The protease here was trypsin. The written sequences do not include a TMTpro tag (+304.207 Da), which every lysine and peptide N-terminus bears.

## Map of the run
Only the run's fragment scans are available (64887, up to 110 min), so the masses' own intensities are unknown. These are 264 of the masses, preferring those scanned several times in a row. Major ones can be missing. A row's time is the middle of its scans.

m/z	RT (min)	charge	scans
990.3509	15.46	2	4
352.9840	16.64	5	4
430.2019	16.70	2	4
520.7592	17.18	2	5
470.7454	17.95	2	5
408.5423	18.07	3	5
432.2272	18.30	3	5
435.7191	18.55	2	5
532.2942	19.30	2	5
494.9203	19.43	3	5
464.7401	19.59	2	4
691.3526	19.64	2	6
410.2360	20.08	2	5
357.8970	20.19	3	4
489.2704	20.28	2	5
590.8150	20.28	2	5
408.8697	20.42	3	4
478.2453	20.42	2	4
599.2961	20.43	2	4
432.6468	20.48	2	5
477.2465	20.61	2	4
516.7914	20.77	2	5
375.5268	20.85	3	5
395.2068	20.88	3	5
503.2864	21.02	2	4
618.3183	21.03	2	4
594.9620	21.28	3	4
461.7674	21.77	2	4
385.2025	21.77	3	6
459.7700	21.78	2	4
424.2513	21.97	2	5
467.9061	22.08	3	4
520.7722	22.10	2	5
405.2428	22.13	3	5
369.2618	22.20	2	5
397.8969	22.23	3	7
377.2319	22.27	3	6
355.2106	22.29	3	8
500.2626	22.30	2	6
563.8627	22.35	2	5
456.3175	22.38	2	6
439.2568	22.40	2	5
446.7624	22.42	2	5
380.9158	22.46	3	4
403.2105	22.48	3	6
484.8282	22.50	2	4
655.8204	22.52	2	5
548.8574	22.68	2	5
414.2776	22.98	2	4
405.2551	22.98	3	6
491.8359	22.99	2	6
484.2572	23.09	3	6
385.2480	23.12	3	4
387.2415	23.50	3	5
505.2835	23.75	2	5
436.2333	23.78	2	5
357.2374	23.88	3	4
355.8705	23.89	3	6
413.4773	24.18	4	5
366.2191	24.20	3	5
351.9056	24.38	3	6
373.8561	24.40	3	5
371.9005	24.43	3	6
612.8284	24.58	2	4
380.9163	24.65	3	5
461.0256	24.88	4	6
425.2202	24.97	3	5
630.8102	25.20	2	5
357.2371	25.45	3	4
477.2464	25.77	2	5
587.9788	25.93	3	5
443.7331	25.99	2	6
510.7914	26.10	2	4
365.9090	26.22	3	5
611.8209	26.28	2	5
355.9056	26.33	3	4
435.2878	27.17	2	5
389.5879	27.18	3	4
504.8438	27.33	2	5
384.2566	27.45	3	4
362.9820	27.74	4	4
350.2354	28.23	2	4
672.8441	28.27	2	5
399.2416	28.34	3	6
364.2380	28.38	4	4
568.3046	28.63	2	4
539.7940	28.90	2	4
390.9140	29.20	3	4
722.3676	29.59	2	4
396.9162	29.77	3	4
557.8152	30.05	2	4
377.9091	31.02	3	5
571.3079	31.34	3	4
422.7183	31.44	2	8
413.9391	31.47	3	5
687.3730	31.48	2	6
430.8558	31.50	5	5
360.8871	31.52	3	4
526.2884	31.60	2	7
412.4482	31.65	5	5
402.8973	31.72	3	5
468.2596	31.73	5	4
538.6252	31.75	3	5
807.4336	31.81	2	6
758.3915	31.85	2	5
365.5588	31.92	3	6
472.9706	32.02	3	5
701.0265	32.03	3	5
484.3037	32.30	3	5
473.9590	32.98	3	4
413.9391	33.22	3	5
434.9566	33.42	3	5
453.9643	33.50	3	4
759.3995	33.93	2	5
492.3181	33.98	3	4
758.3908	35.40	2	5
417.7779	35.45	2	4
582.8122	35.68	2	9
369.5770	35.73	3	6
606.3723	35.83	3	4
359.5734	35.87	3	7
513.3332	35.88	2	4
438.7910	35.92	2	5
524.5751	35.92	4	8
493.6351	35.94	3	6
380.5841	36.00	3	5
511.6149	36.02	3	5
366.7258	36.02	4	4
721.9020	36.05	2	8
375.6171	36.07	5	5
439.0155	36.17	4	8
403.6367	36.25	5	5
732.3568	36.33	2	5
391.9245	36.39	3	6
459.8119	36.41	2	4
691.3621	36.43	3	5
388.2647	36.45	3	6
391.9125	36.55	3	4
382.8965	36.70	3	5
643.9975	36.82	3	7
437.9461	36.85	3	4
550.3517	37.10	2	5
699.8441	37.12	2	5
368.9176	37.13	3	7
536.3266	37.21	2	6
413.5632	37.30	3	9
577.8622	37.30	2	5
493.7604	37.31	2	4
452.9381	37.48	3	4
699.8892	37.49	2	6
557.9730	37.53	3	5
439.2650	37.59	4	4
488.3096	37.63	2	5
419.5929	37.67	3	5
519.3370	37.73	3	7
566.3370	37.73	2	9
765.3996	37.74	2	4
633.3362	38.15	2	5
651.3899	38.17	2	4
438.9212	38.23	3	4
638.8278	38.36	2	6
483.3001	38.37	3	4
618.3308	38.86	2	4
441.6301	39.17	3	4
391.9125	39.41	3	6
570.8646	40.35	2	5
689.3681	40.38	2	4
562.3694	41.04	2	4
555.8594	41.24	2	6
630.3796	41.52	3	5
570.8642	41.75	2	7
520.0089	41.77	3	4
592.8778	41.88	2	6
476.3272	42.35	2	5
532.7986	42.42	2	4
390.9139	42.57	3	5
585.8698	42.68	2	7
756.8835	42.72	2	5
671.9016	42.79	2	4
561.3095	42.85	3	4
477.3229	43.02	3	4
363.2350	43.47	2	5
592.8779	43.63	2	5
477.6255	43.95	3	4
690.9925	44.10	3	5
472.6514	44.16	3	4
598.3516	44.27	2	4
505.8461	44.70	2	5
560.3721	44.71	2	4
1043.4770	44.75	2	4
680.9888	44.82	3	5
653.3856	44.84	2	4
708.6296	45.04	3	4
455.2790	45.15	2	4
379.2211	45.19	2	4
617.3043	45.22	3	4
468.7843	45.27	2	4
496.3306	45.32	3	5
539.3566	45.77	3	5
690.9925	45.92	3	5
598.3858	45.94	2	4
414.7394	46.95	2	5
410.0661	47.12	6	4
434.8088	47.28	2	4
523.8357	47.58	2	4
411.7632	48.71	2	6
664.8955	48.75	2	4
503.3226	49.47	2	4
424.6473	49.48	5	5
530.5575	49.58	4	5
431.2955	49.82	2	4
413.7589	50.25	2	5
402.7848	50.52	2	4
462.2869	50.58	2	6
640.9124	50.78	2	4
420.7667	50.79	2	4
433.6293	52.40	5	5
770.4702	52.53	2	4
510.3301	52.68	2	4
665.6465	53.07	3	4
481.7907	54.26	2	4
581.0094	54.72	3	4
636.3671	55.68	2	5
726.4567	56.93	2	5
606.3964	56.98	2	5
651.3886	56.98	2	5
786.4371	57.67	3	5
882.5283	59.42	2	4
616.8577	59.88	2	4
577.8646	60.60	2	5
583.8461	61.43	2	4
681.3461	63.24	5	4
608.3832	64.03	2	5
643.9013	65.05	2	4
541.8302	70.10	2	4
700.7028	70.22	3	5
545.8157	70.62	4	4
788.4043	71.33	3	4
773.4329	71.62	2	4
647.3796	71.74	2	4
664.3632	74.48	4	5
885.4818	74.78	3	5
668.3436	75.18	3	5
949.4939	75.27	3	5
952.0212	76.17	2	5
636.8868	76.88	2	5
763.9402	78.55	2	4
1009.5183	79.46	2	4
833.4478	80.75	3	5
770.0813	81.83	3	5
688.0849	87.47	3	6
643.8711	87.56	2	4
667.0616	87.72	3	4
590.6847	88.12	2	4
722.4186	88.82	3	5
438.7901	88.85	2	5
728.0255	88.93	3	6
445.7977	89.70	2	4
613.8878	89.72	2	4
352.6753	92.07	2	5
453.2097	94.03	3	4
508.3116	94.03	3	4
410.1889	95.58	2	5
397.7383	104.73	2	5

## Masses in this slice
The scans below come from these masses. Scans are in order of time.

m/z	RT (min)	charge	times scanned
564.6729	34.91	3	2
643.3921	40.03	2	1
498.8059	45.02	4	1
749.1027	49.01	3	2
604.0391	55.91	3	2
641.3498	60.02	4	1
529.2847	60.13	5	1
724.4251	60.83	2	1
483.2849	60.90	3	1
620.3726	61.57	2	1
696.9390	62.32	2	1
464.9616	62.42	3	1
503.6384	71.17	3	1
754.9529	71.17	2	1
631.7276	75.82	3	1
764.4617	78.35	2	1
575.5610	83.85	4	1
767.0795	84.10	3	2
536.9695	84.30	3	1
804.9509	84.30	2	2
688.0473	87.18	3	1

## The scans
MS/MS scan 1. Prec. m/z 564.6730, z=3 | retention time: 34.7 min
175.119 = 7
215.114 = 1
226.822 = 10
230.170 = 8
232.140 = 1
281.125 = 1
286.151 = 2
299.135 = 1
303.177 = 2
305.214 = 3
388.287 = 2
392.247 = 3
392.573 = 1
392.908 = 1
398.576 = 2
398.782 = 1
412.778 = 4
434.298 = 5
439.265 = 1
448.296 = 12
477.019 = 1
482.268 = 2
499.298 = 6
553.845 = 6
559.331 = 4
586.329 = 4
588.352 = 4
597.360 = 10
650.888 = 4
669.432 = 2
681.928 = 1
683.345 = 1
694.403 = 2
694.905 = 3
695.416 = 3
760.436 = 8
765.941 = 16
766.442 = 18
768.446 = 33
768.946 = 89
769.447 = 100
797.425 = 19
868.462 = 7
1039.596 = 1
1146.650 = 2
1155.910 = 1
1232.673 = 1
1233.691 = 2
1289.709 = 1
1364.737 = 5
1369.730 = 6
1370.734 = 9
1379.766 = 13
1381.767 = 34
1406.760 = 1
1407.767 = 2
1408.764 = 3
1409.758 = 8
Ranking:
#1 SKAPNSPVAGR (confidence 99%)
Annotation: y1 (175.119) | y2-NH3 (215.114) | y2 (232.140) | y3-NH3 (286.151) | y3 (303.177) | tag ion (305.214) | b1 (392.247) | b2++ (412.778) | b3++ (448.296) | y5-NH3 (482.268) | y5 (499.298) | b5++ (553.845) | y6 (586.329) | b6-H2O++ (588.352) | b6++ (597.360) | y10++ (650.888) | y7-NH3 (683.345) | b8++ (695.416) | y8 (797.425) | y9 (868.462)

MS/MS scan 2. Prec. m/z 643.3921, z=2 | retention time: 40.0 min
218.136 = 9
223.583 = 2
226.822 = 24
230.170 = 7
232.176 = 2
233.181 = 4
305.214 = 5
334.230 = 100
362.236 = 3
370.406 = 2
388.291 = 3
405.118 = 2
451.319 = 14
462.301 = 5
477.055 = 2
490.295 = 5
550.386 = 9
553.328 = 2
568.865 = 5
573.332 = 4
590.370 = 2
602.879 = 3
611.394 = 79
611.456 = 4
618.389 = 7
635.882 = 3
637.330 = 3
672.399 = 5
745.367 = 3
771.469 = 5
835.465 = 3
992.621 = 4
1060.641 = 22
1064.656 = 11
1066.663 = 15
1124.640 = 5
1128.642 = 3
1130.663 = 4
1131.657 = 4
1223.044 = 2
Ranking: unknown

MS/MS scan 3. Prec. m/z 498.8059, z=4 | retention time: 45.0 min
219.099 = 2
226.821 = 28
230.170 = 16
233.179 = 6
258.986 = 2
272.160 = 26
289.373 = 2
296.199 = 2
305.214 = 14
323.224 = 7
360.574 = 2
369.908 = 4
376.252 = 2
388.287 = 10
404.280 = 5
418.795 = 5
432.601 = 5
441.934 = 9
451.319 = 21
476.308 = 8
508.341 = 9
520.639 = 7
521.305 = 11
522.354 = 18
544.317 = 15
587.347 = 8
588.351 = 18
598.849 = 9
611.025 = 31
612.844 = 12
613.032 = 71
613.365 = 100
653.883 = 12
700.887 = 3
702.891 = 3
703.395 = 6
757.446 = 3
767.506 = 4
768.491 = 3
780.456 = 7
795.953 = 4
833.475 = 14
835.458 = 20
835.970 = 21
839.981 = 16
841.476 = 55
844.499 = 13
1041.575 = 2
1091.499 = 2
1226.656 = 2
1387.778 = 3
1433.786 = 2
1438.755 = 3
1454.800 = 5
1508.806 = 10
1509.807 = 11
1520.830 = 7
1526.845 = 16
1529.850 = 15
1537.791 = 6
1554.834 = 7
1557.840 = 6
Ranking:
#1 VKDRSEFAK (confidence 90%)
Annotation: tag ion (305.214) | b4+++ (369.908) | b1 (404.280) | b2++ (418.795) | b6+++ (441.934) | y1 (451.319) | b3++ (476.308) | y6++ (521.305) | y2 (522.354) | b6-NH3++ (653.883) | y4-H2O (780.456)

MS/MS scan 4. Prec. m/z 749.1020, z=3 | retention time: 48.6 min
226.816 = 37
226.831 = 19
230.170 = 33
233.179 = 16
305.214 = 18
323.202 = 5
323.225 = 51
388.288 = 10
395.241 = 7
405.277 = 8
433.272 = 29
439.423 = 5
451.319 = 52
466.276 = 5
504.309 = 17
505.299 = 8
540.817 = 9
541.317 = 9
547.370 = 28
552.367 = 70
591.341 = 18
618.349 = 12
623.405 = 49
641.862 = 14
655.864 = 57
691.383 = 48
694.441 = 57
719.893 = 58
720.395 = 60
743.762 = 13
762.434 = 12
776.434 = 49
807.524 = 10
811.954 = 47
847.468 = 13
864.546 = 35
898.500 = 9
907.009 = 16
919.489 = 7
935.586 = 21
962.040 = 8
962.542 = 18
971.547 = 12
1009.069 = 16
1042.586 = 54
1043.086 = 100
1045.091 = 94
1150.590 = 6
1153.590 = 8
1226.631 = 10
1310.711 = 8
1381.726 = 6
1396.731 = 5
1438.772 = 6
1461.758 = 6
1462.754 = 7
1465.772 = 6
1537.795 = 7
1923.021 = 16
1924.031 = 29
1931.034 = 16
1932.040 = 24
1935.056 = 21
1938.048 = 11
Ranking:
#1 QNDSEKALAQTK (confidence 40%)
#2 QNDSEKALQATK (confidence 15%)
Annotation (top candidate): tag ion (305.214) | a1 (405.277) | b1 (433.272) | y1 (451.319) | y2 (552.367) | b6++ (655.864) | b7++ (691.383) | b10++ (847.468) | y5 (864.546) | y11-NH3++ (898.500) | y11++ (907.009) | y6 (935.586) | b6 (1310.711)

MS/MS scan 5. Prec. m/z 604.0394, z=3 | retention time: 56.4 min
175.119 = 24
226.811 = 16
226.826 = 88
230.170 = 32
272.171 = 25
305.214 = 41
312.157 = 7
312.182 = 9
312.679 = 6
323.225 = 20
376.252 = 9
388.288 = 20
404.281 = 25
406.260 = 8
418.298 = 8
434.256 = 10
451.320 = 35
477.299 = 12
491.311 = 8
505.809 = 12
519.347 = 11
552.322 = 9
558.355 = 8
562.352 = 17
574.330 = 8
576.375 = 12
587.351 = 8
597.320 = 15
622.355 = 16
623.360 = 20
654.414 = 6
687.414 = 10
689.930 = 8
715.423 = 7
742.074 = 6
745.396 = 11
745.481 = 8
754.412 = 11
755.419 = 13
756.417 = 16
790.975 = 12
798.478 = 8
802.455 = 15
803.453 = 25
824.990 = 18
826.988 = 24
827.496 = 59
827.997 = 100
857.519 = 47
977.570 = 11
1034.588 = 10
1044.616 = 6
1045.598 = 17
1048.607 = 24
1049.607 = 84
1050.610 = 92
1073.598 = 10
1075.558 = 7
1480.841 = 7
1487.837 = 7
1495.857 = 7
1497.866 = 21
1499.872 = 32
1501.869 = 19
Ranking:
#1 KTDGIIAAASVR (confidence 90%)
Annotation: y1 (175.119) | tag ion (305.214) | b3++ (477.299) | b4++ (505.809) | b5++ (562.352) | y6 (574.330) | b7++ (654.414) | y7 (687.414) | b8++ (689.930) | y9 (857.519) | y11 (1073.598)

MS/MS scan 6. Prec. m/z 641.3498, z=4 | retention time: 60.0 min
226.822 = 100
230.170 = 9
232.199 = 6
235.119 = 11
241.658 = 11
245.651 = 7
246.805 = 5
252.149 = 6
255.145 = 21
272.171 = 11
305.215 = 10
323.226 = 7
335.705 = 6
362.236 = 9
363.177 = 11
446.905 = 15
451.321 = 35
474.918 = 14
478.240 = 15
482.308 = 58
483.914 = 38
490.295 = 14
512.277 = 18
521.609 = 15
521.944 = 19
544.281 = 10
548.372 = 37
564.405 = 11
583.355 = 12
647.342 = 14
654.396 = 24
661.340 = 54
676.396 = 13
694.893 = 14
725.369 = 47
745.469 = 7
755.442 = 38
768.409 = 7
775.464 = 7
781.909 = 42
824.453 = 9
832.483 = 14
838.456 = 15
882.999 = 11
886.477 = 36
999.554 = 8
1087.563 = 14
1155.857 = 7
Ranking:
#1 GQQQGFHPHQLIMTATPIPR with an M+1 precursor (confidence 99%)
Annotation: internal HP (235.119) | y4++ (241.658) | y2-NH3 (255.145) | y2 (272.171) | tag ion (305.215) | b1 (362.236) | internal PHQ (363.177) | y4 (482.308) | b10+++ (483.914) | b2 (490.295) | b11+++ (521.609) | b11+++ M+1 (521.944) | b7++ (544.281) | y5 (583.355) | y6 (654.396) | b9++ (661.340) | b10++ (725.369) | y7 (755.442) | b11++ (781.909) | b12++ (838.456) | y8 (886.477) | y9 (999.554) | b7 (1087.563)

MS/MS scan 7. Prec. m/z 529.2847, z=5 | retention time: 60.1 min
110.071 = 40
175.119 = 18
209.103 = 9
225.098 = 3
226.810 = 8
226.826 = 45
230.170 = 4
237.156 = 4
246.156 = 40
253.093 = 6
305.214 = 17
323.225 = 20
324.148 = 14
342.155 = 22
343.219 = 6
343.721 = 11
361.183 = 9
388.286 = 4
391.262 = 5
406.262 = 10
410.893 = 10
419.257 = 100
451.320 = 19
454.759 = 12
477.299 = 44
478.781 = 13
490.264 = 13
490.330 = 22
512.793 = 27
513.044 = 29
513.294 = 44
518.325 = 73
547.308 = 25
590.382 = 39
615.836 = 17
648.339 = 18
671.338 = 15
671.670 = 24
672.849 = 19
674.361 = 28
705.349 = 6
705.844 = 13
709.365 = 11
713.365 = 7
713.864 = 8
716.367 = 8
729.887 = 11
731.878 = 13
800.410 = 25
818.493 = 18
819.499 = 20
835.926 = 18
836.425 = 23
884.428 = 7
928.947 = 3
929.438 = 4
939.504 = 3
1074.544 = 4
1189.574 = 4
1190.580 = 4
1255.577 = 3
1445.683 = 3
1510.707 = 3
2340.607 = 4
Ranking:
#1 NVLGFHAHDYYLKDDAR (confidence 99%)
Annotation: imm. H (110.071) | y1 (175.119) | internal HA (209.103) | internal HD-CO (225.098) | y2 (246.156) | internal HD (253.093) | tag ion (305.214) | internal GFH (342.155) | y3 (361.183) | a1 (391.262) | b1 (419.257) | y5++ (454.759) | a2 (490.330) | b7-H2O++ (513.294) | b2 (518.325) | b9++ (648.339) | y14+++ (671.338) | y14+++ M+1 (671.670) | y8++ (674.361) | y9++ (731.878) | y10++ (800.410) | y11++ (835.926) | y11++ M+1 (836.425)

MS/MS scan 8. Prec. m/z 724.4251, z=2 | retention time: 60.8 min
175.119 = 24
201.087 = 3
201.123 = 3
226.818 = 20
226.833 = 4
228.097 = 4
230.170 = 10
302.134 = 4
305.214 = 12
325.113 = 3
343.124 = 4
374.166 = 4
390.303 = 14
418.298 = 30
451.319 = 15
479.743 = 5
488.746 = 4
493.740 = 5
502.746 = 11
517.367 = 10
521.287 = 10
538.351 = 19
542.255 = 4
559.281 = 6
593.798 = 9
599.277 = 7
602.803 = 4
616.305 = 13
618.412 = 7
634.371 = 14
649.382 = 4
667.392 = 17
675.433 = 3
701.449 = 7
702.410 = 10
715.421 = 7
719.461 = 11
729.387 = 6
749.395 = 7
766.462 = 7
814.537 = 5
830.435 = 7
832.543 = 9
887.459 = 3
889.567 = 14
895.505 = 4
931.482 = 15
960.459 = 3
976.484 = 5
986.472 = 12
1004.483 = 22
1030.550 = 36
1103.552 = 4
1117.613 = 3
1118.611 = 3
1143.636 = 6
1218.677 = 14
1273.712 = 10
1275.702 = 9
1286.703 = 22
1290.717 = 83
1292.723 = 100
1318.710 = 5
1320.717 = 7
Ranking:
#1 IVTTLGPATDR (confidence 99%)
Annotation: y1 (175.119) | tag ion (305.214) | y3-NH3 (374.166) | a1 (390.303) | b1 (418.298) | b2 (517.367) | y5-NH3 (542.255) | y5 (559.281) | y6-NH3 (599.277) | y6 (616.305) | b3 (618.412) | b4-H2O (701.449) | precursor-H2O++ (715.421) | b4 (719.461) | y7 (729.387) | b5-H2O (814.537) | y8 (830.435) | b5 (832.543) | b6 (889.567) | y9 (931.482) | y10 (1030.550)

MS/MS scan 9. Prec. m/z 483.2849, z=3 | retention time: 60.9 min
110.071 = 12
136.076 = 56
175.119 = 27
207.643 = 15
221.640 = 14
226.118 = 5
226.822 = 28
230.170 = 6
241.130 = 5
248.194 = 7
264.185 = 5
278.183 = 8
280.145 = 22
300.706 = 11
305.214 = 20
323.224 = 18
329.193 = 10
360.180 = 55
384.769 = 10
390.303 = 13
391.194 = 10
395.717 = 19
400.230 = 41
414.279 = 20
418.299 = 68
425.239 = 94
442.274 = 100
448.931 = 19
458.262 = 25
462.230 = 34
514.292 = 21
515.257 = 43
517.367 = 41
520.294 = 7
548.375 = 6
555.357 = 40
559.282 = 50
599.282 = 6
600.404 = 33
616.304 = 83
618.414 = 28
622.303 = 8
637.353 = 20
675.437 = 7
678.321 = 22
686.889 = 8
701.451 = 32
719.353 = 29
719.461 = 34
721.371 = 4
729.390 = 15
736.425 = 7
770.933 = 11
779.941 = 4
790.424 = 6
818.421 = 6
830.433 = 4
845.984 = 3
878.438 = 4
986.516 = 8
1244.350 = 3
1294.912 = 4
The same neutral mass as scan 8, at another charge and at about the same time. Shared peaks include that scan's b2, b3, b4, y1, y5, y6, y7 and y8.
Ranking:
#1 IVTTLGPATDR (confidence 99%)
Annotation: y1 (175.119) | internal GPA (226.118) | y5++ (280.145) | tag ion (305.214) | a1 (390.303) | y3 (391.194) | b1 (418.299) | y4 (462.230) | b2 (517.367) | y5 (559.282) | y6-NH3 (599.282) | b3-H2O (600.404) | y6 (616.304) | b3 (618.414) | b4-H2O (701.451) | b4 (719.461) | y7 (729.390) | y8 (830.433)

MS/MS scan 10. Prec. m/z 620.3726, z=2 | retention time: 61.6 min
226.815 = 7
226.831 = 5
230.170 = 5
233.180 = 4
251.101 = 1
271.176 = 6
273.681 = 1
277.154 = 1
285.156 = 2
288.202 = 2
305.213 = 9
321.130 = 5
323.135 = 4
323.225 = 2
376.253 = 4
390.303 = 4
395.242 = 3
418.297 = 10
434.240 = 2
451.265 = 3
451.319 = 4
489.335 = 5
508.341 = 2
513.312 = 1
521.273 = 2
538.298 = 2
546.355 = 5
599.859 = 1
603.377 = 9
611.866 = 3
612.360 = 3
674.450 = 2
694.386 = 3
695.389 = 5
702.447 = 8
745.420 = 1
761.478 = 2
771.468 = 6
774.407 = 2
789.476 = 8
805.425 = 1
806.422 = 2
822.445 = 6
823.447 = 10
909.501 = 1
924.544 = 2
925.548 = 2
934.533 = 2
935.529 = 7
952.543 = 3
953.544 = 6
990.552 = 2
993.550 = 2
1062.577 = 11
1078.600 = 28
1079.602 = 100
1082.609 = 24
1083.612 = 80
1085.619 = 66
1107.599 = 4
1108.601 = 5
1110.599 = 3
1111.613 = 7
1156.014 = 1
Ranking:
#1 LQGVSYLR (confidence 99%)
Annotation: y2-NH3 (271.176) | y2 (288.202) | tag ion (305.213) | a1 (390.303) | b1 (418.297) | y3-NH3 (434.240) | y3 (451.265) | y4-NH3 (521.273) | y4 (538.298) | b2 (546.355) | b3 (603.377) | a4 (674.450) | y6 (694.386) | b4 (702.447) | a5 (761.478) | b5-H2O (771.468) | b5 (789.476) | y7-NH3 (805.425) | y7 (822.445) | a6 (924.544) | a6 M+1 (925.548) | b6-H2O (934.533) | b6 (952.543)

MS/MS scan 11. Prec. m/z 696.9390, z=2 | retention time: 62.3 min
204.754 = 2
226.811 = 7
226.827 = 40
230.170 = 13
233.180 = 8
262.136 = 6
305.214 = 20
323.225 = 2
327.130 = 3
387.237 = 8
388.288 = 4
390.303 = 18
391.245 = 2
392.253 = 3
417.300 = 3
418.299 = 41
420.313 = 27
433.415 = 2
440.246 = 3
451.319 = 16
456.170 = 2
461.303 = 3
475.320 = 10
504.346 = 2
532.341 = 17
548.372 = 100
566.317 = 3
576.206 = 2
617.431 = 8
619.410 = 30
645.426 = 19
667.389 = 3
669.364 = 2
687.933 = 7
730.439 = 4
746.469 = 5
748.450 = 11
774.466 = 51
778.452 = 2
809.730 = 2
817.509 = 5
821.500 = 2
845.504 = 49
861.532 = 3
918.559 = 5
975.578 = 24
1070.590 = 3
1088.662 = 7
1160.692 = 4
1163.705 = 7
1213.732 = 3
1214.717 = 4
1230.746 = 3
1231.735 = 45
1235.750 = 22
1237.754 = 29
Ranking:
#1 LGGLEAPK (confidence 99%)
Annotation: tag ion (305.214) | a1 (390.303) | b1 (418.299) | y1 (451.319) | b2 (475.320) | a3 (504.346) | b3 (532.341) | y2 (548.372) | a4 (617.431) | y3 (619.410) | b4 (645.426) | precursor-H2O++ (687.933) | y4-H2O (730.439) | a5 (746.469) | y4 (748.450) | b5 (774.466) | a6 (817.509) | b6 (845.504) | y5 (861.532) | y6 (918.559) | y7 (975.578)

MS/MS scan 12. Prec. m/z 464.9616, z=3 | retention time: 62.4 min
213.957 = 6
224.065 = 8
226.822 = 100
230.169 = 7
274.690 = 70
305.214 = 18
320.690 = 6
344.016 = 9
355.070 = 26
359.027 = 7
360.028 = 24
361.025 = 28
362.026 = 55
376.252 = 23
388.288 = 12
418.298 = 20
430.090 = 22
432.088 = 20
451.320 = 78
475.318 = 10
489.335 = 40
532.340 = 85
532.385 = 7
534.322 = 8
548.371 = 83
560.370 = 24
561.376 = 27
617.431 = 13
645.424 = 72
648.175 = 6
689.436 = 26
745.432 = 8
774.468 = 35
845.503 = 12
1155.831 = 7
Same neutral mass as scan 11, in a different charge state and at about the same time. Recurring here: that scan's b1, b2, b3, b4, b5, b6, y1 and y2.
Ranking:
#1 LGGLEAPK (confidence 99%)
Annotation: y2++ (274.690) | tag ion (305.214) | b1 (418.298) | y1 (451.320) | b2 (475.318) | b3 (532.340) | y2 (548.371) | a4 (617.431) | b4 (645.424) | b5 (774.468) | b6 (845.503)

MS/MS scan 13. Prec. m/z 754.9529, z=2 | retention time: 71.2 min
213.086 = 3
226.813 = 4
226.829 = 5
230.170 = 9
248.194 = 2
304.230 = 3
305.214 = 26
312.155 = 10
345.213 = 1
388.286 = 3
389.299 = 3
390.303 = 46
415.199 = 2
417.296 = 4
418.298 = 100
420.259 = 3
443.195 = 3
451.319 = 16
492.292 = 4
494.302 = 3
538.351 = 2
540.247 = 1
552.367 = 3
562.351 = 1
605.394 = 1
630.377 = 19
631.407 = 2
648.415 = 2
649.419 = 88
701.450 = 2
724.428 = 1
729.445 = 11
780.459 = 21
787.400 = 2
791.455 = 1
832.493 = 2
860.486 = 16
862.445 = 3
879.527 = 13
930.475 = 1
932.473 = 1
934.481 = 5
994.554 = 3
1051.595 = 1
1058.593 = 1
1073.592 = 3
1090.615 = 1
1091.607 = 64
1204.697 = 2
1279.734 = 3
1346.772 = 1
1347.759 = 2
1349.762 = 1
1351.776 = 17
Ranking:
#1 IPDVMPTK (confidence 99%)
Annotation: internal PD (213.086) | tag ion (305.214) | internal PDV (312.155) | a1 (390.303) | b1 (418.298) | internal PDVM (443.195) | y1 (451.319) | internal PDVMP (540.247) | y2 (552.367) | b3 (630.377) | y3-H2O (631.407) | y3 (649.419) | a4 (701.450) | b4 (729.445) | y4 (780.459) | a5 (832.493) | b5 (860.486) | y5 (879.527) | y6 (994.554) | b7 (1058.593) | y7-H2O (1073.592) | y7 (1091.607)

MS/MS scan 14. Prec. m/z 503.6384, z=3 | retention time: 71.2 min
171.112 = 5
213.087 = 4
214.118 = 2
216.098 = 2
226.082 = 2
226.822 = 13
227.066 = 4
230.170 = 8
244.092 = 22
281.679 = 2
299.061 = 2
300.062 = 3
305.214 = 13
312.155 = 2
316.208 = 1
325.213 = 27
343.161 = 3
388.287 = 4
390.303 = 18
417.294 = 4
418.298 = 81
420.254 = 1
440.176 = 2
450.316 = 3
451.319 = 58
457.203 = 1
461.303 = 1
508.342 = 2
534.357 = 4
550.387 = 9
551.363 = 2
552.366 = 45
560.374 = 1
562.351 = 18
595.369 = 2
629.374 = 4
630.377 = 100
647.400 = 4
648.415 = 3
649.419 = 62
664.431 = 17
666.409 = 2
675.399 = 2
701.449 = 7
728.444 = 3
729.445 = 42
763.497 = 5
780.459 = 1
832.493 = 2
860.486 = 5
Same neutral mass as scan 13, in a different charge state and at about the same time. The peaks in common include scan 13's b1, b3, b4, b5, y1, y2, y3 and y4.
Ranking:
#1 IPDVMPTK (confidence 99%)
Annotation: internal PD (213.087) | tag ion (305.214) | internal PDV (312.155) | y3-H2O++ (316.208) | y3++ (325.213) | a1 (390.303) | b1 (418.298) | y1 (451.319) | y2-H2O (534.357) | y2 (552.366) | b3 (630.377) | y3 (649.419) | a4 (701.449) | b4 (729.445) | y4 (780.459) | a5 (832.493) | b5 (860.486)

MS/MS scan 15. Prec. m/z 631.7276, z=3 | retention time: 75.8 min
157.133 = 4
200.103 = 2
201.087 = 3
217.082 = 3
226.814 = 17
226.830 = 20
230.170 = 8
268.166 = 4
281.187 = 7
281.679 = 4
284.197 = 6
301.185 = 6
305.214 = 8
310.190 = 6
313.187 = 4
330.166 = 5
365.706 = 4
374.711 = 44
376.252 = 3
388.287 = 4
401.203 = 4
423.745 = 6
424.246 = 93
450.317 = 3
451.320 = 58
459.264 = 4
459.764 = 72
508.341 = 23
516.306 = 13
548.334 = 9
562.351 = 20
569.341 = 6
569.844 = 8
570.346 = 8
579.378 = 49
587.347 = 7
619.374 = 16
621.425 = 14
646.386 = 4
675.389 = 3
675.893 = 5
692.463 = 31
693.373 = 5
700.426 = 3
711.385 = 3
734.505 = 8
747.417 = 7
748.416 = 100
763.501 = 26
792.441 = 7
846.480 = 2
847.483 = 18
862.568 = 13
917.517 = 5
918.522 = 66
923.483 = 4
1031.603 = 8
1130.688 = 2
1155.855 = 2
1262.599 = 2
Ranking:
#1 AATAEVAIVAIQK (confidence 99%)
Annotation: internal AE (201.087) | y2-NH3++ (281.679) | internal VAI (284.197) | tag ion (305.214) | internal AIQ (313.187) | b1 (376.252) | internal TAEV (401.203) | y1 (451.320) | b3 (548.334) | y2-NH3 (562.351) | y2 (579.378) | b4 (619.374) | y3 (692.463) | b5 (748.416) | y4 (763.501) | b6 (847.483) | y5 (862.568) | b7 (918.522) | b8 (1031.603)

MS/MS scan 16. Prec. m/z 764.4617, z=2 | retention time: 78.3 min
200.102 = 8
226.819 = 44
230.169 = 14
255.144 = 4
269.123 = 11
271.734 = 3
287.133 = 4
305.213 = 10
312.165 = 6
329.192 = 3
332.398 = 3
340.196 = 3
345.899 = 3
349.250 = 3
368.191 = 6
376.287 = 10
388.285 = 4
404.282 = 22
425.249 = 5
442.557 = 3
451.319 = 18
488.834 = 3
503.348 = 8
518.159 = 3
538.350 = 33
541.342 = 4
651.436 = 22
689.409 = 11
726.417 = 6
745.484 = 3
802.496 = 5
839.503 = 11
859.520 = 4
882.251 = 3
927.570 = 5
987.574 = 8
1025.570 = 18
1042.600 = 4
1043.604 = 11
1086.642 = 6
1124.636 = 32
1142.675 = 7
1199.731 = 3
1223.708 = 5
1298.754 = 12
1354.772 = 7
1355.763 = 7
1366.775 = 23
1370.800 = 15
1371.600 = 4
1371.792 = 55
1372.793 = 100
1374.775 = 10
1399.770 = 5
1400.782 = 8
Ranking:
#1 VVGQ(+0.98)LGQVLGPR (confidence 98%)
Annotation: y2-NH3 (255.144) | tag ion (305.213) | y3-NH3 (312.165) | y3 (329.192) | a1 (376.287) | b1 (404.282) | y4-NH3 (425.249) | b2 (503.348) | y5 (541.342) | b4 (689.409) | y7 (726.417) | b5 (802.496) | y8 (839.503) | b6 (859.520) | b7 (987.574) | y10 (1025.570) | b8 (1086.642) | y11 (1124.636) | b9 (1199.731)

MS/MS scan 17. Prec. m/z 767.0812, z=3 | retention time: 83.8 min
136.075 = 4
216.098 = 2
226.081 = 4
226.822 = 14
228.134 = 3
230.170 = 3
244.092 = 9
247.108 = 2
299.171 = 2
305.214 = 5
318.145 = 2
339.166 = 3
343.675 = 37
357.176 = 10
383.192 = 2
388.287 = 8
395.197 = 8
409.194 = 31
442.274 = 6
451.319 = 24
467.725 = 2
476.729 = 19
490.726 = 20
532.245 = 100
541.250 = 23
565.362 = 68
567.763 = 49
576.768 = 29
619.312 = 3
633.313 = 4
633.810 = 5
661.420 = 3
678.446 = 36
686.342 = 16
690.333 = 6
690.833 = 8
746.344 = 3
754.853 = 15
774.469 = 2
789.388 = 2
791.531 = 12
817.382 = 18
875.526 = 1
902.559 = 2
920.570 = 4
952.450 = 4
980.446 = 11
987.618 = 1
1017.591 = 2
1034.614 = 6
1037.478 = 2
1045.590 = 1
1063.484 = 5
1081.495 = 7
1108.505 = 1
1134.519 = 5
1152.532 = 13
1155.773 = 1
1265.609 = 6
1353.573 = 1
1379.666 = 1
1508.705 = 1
Ranking:
#1 HEDMYTAINELINK (confidence 99%)
Annotation: imm. Y (136.075) | internal NE-CO (216.098) | internal NE-H2O (226.081) | internal IN (228.134) | internal NE (244.092) | internal AIN (299.171) | tag ion (305.214) | internal INE-H2O (339.166) | b3++ (343.675) | internal INE (357.176) | b4++ (409.194) | b1 (442.274) | y1 (451.319) | b5++ (490.726) | b6-H2O++ (532.245) | b6++ (541.250) | y2 (565.362) | b7-H2O++ (567.763) | b7++ (576.768) | b8++ (633.313) | b8++ M+1 (633.810) | y3-NH3 (661.420) | y3 (678.446) | b3 (686.342) | b9++ (690.333) | b9++ M+1 (690.833) | b10-NH3++ (746.344) | b10++ (754.853) | a4 (789.388) | y4 (791.531) | b4 (817.382) | y5-H2O (902.559) | y5 (920.570) | a5 (952.450) | b5 (980.446) | y6-NH3 (1017.591) | y6 (1034.614) | b6-H2O (1063.484) | b6 (1081.495) | b7-H2O (1134.519) | b7 (1152.532) | b8 (1265.609) | b9 (1379.666) | b10 (1508.705)

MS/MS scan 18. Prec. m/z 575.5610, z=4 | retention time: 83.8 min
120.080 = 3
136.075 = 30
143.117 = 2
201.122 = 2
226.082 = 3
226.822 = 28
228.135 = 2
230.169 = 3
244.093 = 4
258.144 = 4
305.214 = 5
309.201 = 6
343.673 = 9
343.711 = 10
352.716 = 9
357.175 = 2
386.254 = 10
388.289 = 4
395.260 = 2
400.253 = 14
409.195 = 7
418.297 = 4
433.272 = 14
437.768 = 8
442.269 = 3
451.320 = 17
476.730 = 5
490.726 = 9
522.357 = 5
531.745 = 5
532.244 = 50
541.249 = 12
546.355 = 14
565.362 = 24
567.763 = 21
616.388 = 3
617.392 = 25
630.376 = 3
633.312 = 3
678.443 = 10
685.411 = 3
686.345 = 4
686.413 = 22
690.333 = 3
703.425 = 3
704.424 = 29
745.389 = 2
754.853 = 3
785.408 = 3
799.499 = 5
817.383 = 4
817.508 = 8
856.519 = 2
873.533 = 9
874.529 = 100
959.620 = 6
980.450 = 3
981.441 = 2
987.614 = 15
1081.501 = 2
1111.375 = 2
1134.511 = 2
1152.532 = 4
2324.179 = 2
The same neutral mass as scan 17, in a different charge state and at about the same time. Recurring here: that scan's b6++, b7, b8++, b9++, b10++, y1, y2 and y3.
Ranking:
#1 HEDMYTAINELINK (confidence 99%)
Annotation: imm. Y (136.075) | tag ion (305.214) | b3++ (343.673) | internal INE (357.175) | b4++ (409.195) | b1 (442.269) | y1 (451.320) | b5++ (490.726) | b6-H2O++ (532.244) | b6++ (541.249) | y2 (565.362) | b7-H2O++ (567.763) | b8++ (633.312) | y3 (678.443) | b3 (686.345) | b9++ (690.333) | b10++ (754.853) | b4 (817.383) | b5 (980.450) | b6 (1081.501) | b7-H2O (1134.511) | b7 (1152.532)

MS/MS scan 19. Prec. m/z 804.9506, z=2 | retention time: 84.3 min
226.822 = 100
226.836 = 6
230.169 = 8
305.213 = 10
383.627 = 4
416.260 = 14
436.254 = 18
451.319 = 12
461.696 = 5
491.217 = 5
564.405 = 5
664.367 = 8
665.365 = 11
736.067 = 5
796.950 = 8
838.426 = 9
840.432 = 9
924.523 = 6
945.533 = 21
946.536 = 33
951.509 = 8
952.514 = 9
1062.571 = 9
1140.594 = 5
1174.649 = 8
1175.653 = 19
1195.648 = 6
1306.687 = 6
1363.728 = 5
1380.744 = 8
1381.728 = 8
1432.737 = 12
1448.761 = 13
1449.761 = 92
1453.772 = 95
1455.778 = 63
Ranking:
#1 MLDSSLLEQLR (confidence 90%)
Annotation: tag ion (305.213) | y3 (416.260) | b1 (436.254) | b3 (664.367) | b5 (838.426) | y8 (945.533) | b6 (951.509) | b6 M+1 (952.514)

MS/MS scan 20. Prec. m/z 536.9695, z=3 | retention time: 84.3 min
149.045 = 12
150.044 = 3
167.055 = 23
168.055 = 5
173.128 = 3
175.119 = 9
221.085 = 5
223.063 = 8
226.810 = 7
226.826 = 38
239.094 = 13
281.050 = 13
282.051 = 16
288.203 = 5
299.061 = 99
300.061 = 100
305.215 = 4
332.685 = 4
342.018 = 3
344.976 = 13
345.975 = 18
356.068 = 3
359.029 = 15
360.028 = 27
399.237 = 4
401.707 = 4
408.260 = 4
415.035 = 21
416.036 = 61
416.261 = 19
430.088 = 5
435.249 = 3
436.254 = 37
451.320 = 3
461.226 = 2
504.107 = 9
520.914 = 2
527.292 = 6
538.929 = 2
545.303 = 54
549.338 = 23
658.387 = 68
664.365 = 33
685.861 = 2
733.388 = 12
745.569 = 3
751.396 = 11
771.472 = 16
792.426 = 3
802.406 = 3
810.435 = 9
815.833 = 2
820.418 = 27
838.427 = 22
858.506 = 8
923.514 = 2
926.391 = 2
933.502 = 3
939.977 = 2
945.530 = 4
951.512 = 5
Same neutral mass as scan 19, at another charge and at about the same time. The peaks in common include scan 19's b1, b3, b5, b6, y3 and y8.
Ranking:
#1 MLDSSLLEQLR (confidence 99%)
Annotation: y1 (175.119) | y2 (288.203) | tag ion (305.215) | y3-NH3 (399.237) | a1 (408.260) | y3 (416.261) | b1 (436.254) | y4-H2O (527.292) | y4 (545.303) | b2 (549.338) | y5 (658.387) | b3 (664.365) | b4-H2O (733.388) | b4 (751.396) | y6 (771.472) | a5 (810.435) | b5-H2O (820.418) | b5 (838.427) | y7 (858.506) | a6 (923.514) | b6-H2O (933.502) | y8 (945.530) | b6 (951.512)

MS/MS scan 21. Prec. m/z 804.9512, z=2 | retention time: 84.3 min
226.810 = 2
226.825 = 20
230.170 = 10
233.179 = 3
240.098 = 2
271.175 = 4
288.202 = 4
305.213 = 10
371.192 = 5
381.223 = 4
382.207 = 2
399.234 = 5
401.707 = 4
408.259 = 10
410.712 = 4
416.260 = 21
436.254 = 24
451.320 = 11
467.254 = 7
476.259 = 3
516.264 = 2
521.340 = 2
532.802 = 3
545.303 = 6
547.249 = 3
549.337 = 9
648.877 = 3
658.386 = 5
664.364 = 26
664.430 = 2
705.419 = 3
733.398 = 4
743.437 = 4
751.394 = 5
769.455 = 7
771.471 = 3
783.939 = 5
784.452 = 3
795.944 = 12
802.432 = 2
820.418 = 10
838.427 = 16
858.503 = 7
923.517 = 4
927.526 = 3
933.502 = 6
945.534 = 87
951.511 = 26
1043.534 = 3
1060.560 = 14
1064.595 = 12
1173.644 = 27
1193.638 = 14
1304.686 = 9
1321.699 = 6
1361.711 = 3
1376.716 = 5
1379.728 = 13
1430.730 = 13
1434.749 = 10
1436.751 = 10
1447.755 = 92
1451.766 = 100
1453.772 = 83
Same neutral mass as scan 20, at another charge and at about the same time. Shared peaks include that scan's b6, y2, y3, y4, y5, y6, y7 and y8.
Ranking:
#1 MLDSSLLEQLR (confidence 99%)
Annotation: y2-NH3 (271.175) | y2 (288.202) | tag ion (305.213) | internal LEQ (371.192) | y3-NH3 (399.234) | a1 (408.259) | y3 (416.260) | b1 (436.254) | a2 (521.340) | y4 (545.303) | b2 (549.337) | y5 (658.386) | b3 (664.364) | b4 (751.394) | y6 (771.471) | precursor-H2O++ (795.944) | b5-H2O (820.418) | b5 (838.427) | y7 (858.503) | a6 (923.517) | y8-H2O (927.526) | b6-H2O (933.502) | y8 (945.534) | b6 (951.511) | y9-NH3 (1043.534) | y9 (1060.560) | b7 (1064.595) | y10 (1173.644) | b8 (1193.638) | b9 (1321.699)

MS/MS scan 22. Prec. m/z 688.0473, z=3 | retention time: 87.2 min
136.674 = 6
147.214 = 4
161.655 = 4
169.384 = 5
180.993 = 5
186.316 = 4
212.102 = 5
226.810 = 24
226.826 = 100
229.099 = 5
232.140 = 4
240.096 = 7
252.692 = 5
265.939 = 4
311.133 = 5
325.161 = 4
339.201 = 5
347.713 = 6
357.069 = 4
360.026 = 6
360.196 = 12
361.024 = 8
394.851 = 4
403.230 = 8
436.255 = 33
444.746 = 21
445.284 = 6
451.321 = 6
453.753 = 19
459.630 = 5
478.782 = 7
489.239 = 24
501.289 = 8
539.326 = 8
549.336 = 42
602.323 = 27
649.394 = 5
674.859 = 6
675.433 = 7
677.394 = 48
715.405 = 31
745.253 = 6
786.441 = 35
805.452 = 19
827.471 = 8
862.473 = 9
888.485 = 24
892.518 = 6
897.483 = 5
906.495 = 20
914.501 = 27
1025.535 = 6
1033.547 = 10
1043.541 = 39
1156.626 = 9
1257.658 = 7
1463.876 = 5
Ranking:
#1 MLQQTIEQALLEQGR (confidence 99%)
Annotation: y2 (232.140) | y3 (360.196) | b1 (436.255) | y4 (489.239) | b2 (549.336) | y5 (602.323) | a3 (649.394) | b3 (677.394) | y6 (715.405) | y7 (786.441) | b4 (805.452) | b5-H2O (888.485) | y8-NH3 (897.483) | b5 (906.495) | y8 (914.501) | y9-H2O (1025.535) | y9 (1043.541) | y10 (1156.626)

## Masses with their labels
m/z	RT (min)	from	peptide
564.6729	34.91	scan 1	SKAPNSPVAGR
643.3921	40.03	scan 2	unknown
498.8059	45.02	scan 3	VKDRSEFAK
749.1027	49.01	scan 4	QNDSEKALAQTK (only a guess)
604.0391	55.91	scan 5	KTDGIIAAASVR
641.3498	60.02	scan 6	GQQQGFHPHQLIMTATPIPR with an M+1 precursor
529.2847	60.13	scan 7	NVLGFHAHDYYLKDDAR
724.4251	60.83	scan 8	IVTTLGPATDR
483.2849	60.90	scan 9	IVTTLGPATDR
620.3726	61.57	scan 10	LQGVSYLR
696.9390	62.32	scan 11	LGGLEAPK
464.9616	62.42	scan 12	LGGLEAPK
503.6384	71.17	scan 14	IPDVMPTK
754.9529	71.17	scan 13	IPDVMPTK
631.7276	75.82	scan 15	AATAEVAIVAIQK
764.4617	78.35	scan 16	VVGQ(+0.98)LGQVLGPR
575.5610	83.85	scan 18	HEDMYTAINELINK
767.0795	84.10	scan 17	HEDMYTAINELINK
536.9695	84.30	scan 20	MLDSSLLEQLR
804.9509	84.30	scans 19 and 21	MLDSSLLEQLR
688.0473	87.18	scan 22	MLQQTIEQALLEQGR